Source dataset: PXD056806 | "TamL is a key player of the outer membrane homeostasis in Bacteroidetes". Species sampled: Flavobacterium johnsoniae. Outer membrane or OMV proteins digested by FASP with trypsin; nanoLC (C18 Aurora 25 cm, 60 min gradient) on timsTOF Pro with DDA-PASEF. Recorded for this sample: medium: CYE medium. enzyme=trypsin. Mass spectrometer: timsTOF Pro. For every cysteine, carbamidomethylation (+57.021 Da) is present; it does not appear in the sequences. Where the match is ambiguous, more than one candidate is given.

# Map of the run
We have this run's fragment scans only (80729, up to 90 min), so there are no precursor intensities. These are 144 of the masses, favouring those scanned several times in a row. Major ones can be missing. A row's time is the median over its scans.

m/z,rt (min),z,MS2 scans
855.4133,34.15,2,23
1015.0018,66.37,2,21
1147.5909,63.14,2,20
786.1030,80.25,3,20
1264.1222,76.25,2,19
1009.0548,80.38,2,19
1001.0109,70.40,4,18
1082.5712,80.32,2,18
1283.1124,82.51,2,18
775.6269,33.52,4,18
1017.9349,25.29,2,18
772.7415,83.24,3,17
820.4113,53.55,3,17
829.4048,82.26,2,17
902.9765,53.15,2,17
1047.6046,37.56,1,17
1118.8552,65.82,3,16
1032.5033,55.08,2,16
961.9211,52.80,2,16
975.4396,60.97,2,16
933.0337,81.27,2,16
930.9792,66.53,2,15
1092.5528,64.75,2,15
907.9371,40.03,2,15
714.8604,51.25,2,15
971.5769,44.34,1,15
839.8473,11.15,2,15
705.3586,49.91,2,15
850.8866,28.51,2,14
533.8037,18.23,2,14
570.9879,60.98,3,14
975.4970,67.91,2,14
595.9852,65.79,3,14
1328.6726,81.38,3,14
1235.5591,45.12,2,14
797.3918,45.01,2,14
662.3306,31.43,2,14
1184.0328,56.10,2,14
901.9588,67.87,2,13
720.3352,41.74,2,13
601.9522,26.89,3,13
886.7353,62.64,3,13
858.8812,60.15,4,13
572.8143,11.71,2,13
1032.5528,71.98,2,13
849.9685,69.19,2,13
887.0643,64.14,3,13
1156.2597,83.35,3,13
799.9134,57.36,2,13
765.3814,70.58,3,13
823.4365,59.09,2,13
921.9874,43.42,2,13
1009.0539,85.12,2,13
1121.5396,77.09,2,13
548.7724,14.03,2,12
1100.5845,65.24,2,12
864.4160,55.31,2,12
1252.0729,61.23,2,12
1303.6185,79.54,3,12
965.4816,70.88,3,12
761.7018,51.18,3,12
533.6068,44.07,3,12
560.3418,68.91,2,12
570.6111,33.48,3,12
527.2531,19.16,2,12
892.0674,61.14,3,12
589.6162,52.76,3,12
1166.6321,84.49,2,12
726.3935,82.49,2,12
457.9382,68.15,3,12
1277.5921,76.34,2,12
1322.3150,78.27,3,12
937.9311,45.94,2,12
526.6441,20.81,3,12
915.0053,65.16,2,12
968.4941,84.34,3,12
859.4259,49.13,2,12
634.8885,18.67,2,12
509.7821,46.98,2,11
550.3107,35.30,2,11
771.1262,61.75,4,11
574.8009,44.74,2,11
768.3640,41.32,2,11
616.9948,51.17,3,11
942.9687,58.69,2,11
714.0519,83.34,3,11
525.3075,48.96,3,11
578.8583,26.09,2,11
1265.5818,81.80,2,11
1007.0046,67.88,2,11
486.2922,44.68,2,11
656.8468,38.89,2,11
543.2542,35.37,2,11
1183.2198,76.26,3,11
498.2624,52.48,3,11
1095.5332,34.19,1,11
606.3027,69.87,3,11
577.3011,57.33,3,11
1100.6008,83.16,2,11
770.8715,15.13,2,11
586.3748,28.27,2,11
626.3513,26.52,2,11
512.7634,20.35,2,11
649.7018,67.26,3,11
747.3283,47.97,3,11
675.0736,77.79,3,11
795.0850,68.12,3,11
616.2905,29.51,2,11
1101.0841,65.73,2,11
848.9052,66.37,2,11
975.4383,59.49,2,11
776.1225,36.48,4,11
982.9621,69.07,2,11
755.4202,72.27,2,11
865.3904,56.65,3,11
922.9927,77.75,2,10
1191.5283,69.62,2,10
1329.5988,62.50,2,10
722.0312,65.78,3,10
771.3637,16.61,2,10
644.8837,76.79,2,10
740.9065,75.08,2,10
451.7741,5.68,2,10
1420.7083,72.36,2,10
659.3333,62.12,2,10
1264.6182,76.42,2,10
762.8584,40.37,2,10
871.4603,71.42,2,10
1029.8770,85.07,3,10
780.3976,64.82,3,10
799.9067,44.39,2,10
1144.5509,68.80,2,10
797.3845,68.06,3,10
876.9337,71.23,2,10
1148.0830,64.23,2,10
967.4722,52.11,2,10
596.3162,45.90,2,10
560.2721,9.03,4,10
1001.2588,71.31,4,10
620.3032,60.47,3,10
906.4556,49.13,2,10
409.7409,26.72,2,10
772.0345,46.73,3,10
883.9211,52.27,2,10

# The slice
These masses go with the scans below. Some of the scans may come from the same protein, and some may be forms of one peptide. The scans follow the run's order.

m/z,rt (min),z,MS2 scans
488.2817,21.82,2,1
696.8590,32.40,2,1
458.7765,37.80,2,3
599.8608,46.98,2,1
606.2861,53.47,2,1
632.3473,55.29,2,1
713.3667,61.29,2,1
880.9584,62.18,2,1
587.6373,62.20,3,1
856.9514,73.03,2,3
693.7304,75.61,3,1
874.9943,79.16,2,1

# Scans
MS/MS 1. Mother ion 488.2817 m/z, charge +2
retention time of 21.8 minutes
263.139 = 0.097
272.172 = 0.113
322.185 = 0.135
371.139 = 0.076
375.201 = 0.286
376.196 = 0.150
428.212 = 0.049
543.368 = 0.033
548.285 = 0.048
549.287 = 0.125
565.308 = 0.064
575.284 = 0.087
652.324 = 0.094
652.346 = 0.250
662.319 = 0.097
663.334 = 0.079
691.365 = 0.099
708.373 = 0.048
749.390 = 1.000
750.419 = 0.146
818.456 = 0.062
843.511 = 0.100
First choice: ILPSKDFR (99%)
Protein: GH3 auxin-responsive promoter (BKM63_09560, A0A1J7BTH4)
Peaks accounted for: y2 = 322.19; y4 = 565.31; y5 = 652.35; y6 = 749.39; y6^2+ = 375.20; y4-NH3 = 548.29; internal PSKD = 428.21; internal PSKDF = 575.28

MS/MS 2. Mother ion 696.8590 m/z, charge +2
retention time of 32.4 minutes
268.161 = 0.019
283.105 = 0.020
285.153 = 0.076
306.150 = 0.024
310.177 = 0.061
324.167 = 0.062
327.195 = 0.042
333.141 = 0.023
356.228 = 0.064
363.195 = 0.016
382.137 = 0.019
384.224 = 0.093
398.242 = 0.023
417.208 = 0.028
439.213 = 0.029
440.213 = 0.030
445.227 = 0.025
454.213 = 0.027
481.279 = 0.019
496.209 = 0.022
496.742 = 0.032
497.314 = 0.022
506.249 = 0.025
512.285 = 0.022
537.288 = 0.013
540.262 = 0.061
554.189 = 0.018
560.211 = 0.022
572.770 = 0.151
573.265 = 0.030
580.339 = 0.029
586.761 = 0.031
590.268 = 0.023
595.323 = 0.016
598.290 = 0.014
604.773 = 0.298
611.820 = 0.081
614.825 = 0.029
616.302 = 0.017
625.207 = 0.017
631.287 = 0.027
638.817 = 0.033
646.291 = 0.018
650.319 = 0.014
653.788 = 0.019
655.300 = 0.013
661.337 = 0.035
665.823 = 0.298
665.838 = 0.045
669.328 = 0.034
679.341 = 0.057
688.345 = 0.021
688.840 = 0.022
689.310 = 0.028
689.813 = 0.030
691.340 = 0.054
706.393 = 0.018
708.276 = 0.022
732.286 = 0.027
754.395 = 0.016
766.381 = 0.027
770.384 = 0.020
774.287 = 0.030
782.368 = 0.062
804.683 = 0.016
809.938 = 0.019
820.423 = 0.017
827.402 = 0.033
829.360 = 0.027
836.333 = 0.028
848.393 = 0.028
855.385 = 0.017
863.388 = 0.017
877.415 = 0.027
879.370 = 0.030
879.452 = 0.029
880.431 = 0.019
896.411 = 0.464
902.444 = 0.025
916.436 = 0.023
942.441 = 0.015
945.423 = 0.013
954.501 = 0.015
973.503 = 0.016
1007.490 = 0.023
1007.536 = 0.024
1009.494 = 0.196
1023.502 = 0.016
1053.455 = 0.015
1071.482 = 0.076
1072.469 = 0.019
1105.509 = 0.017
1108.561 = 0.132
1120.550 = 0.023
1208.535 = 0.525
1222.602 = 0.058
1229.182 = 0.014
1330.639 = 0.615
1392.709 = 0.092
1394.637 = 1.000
First choice: AVNVLNNQTEYK (99%)
Protein: Carboxyl-terminal processing peptidase-3 (Fjoh_0972, A5FLB4)
Peaks accounted for: y2 = 310.18; y3 = 439.21; y4 = 540.26; y6 = 782.37; y7 = 896.41; y8 = 1009.49; y9 = 1108.56; y10 = 1222.60; y11^2+ = 661.34; b3 = 285.15; b4 = 384.22; b5 = 497.31; b9 = 954.50; y5-H2O = 650.32; y7-NH3 = 879.37; y8-NH3^2+ = 496.74; a4 = 356.23; prec-NH3^2+ = 688.35; prec = 1392.71
Likely co-fragmented peptide: SVHEDGM[Oxidation]FLTSR, charge 2, m/z 697.82; its peaks: b3 = 324.17; y3 = 363.20; y6 = 770.38; y7 = 827.40; y9 = 1071.48; y10 = 1208.54

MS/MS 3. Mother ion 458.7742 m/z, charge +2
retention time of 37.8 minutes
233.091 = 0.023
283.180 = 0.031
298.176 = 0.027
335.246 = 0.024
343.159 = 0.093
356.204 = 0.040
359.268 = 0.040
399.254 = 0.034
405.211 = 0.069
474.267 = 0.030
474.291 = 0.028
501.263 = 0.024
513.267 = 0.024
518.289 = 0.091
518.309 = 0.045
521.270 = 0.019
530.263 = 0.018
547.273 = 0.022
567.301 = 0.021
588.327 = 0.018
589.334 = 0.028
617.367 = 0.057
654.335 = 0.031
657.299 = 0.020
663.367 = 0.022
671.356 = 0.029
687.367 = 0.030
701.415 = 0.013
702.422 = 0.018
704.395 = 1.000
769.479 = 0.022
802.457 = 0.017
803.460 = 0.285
First choice: IVSVLTER (99%)
Protein: Predicted PurR-regulated permease PerM (SAMN05444388_10268, A0A1M5IEV6)
Peaks accounted for: y3 = 405.21; y4 = 518.29; y5 = 617.37; y6 = 704.40; y7 = 803.46; b4 = 399.25; y4-NH3 = 501.26; y6-NH3 = 687.37

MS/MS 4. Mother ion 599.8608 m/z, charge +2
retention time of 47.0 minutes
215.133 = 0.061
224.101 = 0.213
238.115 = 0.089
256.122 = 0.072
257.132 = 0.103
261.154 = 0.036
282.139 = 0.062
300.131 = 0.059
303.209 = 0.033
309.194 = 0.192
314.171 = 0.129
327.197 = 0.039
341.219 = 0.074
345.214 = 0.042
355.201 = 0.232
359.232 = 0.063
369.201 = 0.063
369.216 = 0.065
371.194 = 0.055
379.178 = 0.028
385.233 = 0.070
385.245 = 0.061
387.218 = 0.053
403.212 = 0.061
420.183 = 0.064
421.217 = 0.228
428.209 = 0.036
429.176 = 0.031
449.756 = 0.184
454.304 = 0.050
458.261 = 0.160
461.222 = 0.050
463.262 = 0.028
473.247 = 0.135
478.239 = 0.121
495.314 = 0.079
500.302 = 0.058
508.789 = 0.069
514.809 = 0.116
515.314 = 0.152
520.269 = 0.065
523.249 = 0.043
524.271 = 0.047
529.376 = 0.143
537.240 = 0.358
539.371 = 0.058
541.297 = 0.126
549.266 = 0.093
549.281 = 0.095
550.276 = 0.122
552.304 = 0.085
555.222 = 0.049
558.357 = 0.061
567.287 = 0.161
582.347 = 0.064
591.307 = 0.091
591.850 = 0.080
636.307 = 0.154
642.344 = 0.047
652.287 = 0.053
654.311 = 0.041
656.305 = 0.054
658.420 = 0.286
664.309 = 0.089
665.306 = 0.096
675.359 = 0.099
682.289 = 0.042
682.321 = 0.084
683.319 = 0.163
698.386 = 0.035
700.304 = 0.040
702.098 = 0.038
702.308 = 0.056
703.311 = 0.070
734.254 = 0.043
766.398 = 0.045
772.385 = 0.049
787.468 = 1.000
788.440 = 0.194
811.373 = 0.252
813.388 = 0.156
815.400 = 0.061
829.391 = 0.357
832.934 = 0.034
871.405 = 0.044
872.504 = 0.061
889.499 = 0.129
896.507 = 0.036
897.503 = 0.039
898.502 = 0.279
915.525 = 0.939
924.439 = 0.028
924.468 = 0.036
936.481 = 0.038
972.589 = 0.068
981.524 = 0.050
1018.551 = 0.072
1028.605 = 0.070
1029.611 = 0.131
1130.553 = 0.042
First choice: GLIQEELIKR (99%)
Protein: Carboxyl-terminal processing peptidase-3 (Fjoh_0972, A5FLB4)
Peaks accounted for: y2 = 303.21; y4 = 529.38; y5 = 658.42; y6 = 787.47; y7 = 915.53; y7^2+ = 458.26; y8 = 1028.61; y8^2+ = 514.81; b5 = 541.30; b8 = 896.51; y6-H2O^2+ = 385.23; y7-H2O = 897.50; y7-NH3 = 898.50; y7-NH3^2+ = 449.76; b5-NH3 = 524.27; b7-NH3 = 766.40; internal IQE = 371.19
Likely co-fragmented peptide: LSSVLYASM[Oxidation]GR, charge 2, m/z 600.31; its peaks: y3 = 379.18; b5 = 500.30; y5 = 537.24; y6 = 700.30; y7 = 813.39

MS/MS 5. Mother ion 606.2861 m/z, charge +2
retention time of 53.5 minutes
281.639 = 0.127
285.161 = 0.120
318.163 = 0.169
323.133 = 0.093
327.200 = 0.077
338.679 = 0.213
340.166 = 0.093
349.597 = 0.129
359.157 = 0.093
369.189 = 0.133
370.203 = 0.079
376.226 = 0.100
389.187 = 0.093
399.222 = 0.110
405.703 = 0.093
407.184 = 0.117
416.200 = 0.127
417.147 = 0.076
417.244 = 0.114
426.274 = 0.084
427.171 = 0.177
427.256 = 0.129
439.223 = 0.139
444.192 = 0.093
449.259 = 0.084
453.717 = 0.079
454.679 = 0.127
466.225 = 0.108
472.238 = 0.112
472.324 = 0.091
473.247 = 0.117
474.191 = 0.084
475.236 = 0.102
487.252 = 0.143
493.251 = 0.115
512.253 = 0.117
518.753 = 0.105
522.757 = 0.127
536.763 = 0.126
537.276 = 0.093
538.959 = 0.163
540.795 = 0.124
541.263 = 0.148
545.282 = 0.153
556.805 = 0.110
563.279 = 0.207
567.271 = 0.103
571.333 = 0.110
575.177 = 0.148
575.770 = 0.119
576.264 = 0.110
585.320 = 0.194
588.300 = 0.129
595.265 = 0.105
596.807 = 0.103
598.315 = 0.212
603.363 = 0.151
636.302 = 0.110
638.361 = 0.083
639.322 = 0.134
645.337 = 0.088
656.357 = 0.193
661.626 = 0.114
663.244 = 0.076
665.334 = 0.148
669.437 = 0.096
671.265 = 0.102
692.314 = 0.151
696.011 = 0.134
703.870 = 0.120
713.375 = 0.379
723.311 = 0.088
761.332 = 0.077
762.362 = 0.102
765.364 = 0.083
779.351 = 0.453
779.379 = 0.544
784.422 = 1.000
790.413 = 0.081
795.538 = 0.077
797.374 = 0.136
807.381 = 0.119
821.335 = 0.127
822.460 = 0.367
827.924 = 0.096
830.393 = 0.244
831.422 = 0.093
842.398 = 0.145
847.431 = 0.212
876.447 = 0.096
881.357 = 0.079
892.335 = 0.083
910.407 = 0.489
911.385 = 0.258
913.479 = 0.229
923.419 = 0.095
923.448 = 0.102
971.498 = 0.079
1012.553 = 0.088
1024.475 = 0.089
First choice: TSLMSEWETK (90%)
Protein: GH3 auxin-responsive promoter (BKM63_09560, A0A1J7BTH4)
Peaks accounted for: y4 = 563.28; y5 = 692.31; y6 = 779.35; y7 = 910.41; y8^2+ = 512.25; y4-H2O = 545.28; y6-H2O = 761.33

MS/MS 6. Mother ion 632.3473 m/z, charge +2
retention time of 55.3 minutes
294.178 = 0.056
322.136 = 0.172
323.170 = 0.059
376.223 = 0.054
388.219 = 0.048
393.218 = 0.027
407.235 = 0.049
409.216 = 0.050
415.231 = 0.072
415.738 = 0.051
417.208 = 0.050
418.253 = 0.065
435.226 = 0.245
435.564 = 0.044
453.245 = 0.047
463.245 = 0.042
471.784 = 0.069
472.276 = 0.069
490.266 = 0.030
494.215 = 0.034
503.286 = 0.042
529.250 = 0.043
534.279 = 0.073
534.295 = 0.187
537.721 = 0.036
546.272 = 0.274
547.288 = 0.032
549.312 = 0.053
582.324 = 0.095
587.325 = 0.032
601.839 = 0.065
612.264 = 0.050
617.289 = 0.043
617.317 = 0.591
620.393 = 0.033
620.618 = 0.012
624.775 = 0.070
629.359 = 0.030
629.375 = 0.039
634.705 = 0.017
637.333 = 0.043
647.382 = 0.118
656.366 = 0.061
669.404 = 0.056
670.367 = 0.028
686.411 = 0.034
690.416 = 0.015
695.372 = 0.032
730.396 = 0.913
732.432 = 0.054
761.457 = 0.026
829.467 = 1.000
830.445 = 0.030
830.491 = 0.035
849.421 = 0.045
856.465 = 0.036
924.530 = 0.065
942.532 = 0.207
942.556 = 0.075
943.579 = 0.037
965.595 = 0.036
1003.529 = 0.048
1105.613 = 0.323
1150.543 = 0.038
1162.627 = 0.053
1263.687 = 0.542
First choice: TGYIVLAHFSR (99%)
Protein: Carboxyl-terminal processing peptidase-3 (Fjoh_0972, A5FLB4)
Peaks accounted for: y3 = 409.22; y4 = 546.27; y5 = 617.32; y6 = 730.40; y7 = 829.47; y7^2+ = 415.23; y8 = 942.56; y8^2+ = 471.78; y9 = 1105.61; y10 = 1162.63; b3 = 322.14; b4 = 435.23; b5 = 534.30; b6 = 647.38; y4-NH3 = 529.25; y8-H2O = 924.53; b4-H2O = 417.21; b6-H2O = 629.36; prec = 1263.69; internal YIV = 376.22

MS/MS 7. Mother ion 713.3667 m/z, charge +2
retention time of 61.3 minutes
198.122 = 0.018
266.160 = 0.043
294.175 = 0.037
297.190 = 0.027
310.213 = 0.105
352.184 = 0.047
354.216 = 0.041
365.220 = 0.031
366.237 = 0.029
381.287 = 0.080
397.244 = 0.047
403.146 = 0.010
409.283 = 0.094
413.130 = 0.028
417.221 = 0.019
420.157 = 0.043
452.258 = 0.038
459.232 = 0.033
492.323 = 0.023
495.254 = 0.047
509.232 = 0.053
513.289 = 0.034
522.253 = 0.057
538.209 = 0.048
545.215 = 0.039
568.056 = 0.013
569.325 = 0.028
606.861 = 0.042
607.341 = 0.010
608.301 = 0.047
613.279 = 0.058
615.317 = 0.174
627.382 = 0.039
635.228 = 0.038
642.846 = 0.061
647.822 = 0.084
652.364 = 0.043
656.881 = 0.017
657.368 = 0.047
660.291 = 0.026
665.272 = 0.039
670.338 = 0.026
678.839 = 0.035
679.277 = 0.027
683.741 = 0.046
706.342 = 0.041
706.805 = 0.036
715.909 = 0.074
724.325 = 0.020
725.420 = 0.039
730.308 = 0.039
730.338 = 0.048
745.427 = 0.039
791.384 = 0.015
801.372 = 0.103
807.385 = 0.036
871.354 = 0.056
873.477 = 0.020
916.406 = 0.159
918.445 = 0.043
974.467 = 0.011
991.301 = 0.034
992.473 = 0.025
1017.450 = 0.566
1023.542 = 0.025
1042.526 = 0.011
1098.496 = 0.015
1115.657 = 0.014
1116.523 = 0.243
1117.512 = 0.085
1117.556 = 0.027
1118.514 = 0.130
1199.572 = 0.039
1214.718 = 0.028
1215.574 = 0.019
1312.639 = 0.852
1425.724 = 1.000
First choice: IPVVTDADYSAFK (99%)
Protein: Carboxyl-terminal processing peptidase-3 (Fjoh_0972, A5FLB4)
Peaks accounted for: y2 = 294.18; y3 = 365.22; y4 = 452.26; y5 = 615.32; y6 = 730.34; y7 = 801.37; y8 = 916.41; y9 = 1017.45; y9^2+ = 509.23; y10 = 1116.52; y11 = 1215.57; y11^2+ = 608.30; y12 = 1312.64; b3 = 310.21; b4 = 409.28; b9 = 974.47; y10-H2O = 1098.50; y12-H2O^2+ = 647.82; b5-H2O = 492.32; b6-H2O = 607.34; a4 = 381.29; prec = 1425.72; internal PVVT = 397.24; internal TDAD = 403.15

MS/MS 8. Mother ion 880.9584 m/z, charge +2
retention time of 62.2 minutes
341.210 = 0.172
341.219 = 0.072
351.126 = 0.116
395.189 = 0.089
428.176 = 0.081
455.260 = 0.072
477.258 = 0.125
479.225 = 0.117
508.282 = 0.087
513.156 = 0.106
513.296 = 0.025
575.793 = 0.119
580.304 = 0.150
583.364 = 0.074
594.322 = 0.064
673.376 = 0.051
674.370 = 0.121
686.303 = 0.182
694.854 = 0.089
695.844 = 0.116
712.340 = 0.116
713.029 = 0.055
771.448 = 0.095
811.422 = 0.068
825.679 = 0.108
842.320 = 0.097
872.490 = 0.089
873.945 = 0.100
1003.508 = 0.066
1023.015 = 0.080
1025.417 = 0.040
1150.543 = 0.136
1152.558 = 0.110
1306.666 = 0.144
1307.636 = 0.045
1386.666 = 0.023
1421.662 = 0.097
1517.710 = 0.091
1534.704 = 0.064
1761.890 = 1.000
First choice: IINNGVESFNFIEHK (90%)
Protein: Candidate alpha-glycosyltransferase Glycosyltransferase family 4 (Fjoh_0341, A5FN36)
Peaks accounted for: y5 = 673.38; y9 = 1150.54; y11 = 1306.67; y13 = 1534.70; b3 = 341.22; b4 = 455.26; y4-H2O = 508.28; y8-H2O = 1003.51; y13-NH3 = 1517.71; b6-NH3 = 594.32

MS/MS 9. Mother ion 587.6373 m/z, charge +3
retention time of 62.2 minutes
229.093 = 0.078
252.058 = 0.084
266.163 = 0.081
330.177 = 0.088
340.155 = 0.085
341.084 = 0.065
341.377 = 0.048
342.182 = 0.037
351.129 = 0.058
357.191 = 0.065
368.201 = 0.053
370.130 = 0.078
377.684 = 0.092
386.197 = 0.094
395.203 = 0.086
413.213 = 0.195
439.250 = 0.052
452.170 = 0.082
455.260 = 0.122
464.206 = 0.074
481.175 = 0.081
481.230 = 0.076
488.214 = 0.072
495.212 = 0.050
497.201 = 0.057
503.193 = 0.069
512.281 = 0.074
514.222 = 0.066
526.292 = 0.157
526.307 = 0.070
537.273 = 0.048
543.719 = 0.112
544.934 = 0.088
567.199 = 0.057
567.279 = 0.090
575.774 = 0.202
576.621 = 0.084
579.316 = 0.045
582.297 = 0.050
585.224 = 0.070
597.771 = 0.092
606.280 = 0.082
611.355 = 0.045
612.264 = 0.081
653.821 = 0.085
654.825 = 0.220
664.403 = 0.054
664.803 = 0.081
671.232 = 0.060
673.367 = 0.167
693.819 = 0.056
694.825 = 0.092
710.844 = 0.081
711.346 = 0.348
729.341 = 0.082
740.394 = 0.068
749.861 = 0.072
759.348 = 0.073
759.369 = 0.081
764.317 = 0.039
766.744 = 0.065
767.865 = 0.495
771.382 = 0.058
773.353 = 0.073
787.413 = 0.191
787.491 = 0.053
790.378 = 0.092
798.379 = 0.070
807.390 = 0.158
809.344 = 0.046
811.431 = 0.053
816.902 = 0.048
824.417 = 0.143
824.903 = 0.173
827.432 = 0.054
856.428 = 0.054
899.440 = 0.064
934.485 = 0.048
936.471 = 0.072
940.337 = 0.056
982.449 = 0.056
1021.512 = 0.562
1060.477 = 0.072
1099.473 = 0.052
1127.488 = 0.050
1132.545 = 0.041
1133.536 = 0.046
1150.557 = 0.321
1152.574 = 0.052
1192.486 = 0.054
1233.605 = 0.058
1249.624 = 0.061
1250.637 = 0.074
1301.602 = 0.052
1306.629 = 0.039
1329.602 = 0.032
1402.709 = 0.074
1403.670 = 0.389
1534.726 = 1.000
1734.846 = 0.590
Same neutral mass as scan 8, at another charge and at about the same time. The peaks in common include that scan's b4, y5, y9 and y13.
First choice: IINNGVESFNFIEHK (99%)
Protein: Candidate alpha-glycosyltransferase Glycosyltransferase family 4 (Fjoh_0341, A5FN36)
Peaks accounted for: y3 = 413.21; y4 = 526.29; y5 = 673.37; y6 = 787.41; y7 = 934.49; y8 = 1021.51; y9 = 1150.56; y9^2+ = 575.77; y10 = 1249.62; y11 = 1306.63; y11^2+ = 653.82; y12^2+ = 710.84; y13 = 1534.73; y13^2+ = 767.87; y14^2+ = 824.42; b4 = 455.26; b5 = 512.28; b6 = 611.36; b7 = 740.39; b8 = 827.43; y2-H2O = 266.16; y3-H2O = 395.20; y9-H2O = 1132.55; y9-NH3 = 1133.54; y12-NH3 = 1403.67; y13-NH3^2+ = 759.35; internal NN = 229.09; y10 iso1 = 1250.64

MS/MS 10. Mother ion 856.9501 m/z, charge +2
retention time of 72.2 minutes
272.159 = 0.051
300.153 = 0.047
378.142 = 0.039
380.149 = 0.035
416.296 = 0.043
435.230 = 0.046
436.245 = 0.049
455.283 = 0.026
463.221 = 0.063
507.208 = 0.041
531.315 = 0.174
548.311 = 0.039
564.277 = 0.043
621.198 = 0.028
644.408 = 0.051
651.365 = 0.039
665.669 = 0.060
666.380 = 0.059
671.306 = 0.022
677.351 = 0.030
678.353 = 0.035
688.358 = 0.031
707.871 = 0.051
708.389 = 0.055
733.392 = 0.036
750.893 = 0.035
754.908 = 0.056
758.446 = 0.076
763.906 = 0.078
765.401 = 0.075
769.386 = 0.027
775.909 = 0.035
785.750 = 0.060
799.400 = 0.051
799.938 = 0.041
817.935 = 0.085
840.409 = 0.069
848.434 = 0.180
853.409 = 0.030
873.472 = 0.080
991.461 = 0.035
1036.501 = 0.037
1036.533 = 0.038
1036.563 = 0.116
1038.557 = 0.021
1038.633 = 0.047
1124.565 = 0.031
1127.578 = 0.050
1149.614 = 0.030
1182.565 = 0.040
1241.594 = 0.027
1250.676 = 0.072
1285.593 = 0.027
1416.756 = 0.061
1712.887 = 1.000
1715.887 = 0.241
First choice: DALYTLYDNLDLRK (99%)
Protein: Candidate alpha-glycosyltransferase Glycosyltransferase family 4 (Fjoh_0341, A5FN36)
Peaks accounted for: y3 = 416.30; y4 = 531.32; y5 = 644.41; y6 = 758.45; y7 = 873.47; y8 = 1036.53; y9 = 1149.61; y10 = 1250.68; y12^2+ = 763.91; b3 = 300.15; b4 = 463.22; b5 = 564.28; b6 = 677.35; b7 = 840.41; b10 = 1182.57; y12-H2O^2+ = 754.91; a3 = 272.16; prec-NH3^2+ = 848.43

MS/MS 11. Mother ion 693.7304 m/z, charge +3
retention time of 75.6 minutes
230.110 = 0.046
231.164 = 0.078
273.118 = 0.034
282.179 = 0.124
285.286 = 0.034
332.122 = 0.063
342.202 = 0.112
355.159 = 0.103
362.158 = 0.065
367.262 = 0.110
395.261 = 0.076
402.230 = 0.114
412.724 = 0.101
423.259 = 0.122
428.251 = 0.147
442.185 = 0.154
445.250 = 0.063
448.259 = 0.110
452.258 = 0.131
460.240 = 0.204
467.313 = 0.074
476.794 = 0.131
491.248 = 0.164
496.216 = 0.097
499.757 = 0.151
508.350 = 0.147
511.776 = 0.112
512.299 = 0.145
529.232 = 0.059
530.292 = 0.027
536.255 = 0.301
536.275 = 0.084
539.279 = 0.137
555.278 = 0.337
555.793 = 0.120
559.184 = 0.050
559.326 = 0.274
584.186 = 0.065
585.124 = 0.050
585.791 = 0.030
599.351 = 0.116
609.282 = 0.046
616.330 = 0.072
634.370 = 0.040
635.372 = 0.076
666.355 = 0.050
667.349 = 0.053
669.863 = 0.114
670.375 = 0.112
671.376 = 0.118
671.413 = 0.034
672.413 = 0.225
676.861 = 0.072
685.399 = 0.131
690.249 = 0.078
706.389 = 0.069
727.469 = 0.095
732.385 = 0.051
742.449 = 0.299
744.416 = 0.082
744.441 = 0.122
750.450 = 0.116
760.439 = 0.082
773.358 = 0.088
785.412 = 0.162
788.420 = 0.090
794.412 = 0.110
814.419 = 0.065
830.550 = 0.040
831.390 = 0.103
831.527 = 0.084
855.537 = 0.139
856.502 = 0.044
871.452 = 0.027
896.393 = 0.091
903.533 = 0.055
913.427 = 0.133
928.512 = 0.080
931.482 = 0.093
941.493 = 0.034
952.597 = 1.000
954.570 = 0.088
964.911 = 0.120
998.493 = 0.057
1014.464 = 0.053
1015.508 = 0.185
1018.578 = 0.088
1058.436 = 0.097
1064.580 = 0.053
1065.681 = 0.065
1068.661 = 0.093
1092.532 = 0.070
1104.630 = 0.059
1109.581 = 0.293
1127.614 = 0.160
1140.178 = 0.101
First choice: TTKEPIDTQIPLAILVNGR (99%)
Protein: Carboxyl-terminal processing peptidase-3 (Fjoh_0972, A5FLB4)
Peaks accounted for: y4 = 445.25; y6 = 671.41; y7 = 742.45; y8 = 855.54; y9 = 952.60; y9^2+ = 476.79; y10 = 1065.68; b4 = 460.24; b6 = 670.38; b7 = 785.41; b10 = 1127.61; b5-H2O = 539.28; b10-H2O = 1109.58; b10-NH3^2+ = 555.79; internal PLA = 282.18; internal IPLA = 395.26; internal PLAIL = 508.35; internal PIDTQ = 555.28

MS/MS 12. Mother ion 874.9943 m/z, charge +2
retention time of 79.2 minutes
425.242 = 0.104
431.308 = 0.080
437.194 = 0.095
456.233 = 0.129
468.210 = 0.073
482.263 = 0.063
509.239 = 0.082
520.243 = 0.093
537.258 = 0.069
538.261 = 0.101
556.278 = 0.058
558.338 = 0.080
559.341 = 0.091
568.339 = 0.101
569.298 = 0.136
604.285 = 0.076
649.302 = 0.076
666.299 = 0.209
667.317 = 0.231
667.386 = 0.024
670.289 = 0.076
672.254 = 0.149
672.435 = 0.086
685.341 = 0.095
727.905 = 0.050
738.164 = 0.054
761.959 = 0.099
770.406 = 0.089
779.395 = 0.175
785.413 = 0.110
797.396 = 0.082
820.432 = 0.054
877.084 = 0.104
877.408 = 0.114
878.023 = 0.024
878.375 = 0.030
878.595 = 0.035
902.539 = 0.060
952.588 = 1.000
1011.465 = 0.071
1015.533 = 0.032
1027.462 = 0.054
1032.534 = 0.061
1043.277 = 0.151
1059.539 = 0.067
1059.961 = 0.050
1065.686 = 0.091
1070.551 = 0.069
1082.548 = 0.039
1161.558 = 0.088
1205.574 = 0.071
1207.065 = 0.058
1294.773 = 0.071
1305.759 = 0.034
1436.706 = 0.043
First choice: EPIDTQIPLAILVNGR (90%)
Protein: Carboxyl-terminal processing peptidase-3 (Fjoh_0972, A5FLB4)
Peaks accounted for: y5 = 558.34; y9 = 952.59; y10 = 1065.69; y12 = 1294.77; y14^2+ = 761.96; b7 = 797.40; b4-H2O = 437.19; b5-H2O = 538.26; b6-H2O = 666.30; b7-H2O = 779.40

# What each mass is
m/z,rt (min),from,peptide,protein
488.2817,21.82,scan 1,ILPSKDFR,GH3 auxin-responsive promoter (A0A1J7BTH4)
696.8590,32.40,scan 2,AVNVLNNQTEYK,Carboxyl-terminal processing peptidase-3 (A5FLB4)
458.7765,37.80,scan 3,IVSVLTER,Predicted PurR-regulated permease PerM (A0A1M5IEV6)
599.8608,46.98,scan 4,GLIQEELIKR,Carboxyl-terminal processing peptidase-3 (A5FLB4)
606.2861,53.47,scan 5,TSLMSEWETK,GH3 auxin-responsive promoter (A0A1J7BTH4)
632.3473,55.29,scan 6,TGYIVLAHFSR,Carboxyl-terminal processing peptidase-3 (A5FLB4)
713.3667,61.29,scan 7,IPVVTDADYSAFK,Carboxyl-terminal processing peptidase-3 (A5FLB4)
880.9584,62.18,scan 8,IINNGVESFNFIEHK,Candidate alpha-glycosyltransferase Glycosyltransferase family 4 (A5FN36)
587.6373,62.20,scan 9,IINNGVESFNFIEHK,Candidate alpha-glycosyltransferase Glycosyltransferase family 4 (A5FN36)
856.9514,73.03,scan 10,DALYTLYDNLDLRK,Candidate alpha-glycosyltransferase Glycosyltransferase family 4 (A5FN36)
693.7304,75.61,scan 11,TTKEPIDTQIPLAILVNGR,Carboxyl-terminal processing peptidase-3 (A5FLB4)
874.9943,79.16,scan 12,EPIDTQIPLAILVNGR,Carboxyl-terminal processing peptidase-3 (A5FLB4)

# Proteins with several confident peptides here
- Scans 1 and 5: 2 peptides of GH3 auxin-responsive promoter (BKM63_09560, A0A1J7BTH4). These scans cover residues 190-199 and 265-272 of its 507 residues.
- Scans 2, 4, 6, 7, 11 and 12: 6 peptides of Carboxyl-terminal processing peptidase-3 (Fjoh_0972, A5FLB4). These scans cover residues 192-202, 268-286, 425-437, 499-508 and 529-540 of its 545 residues.
- Scans 8, 9 and 10: 2 peptides of Candidate alpha-glycosyltransferase Glycosyltransferase family 4 (Fjoh_0341, A5FN36). These scans cover residues 151-165 and 301-314 of its 344 residues.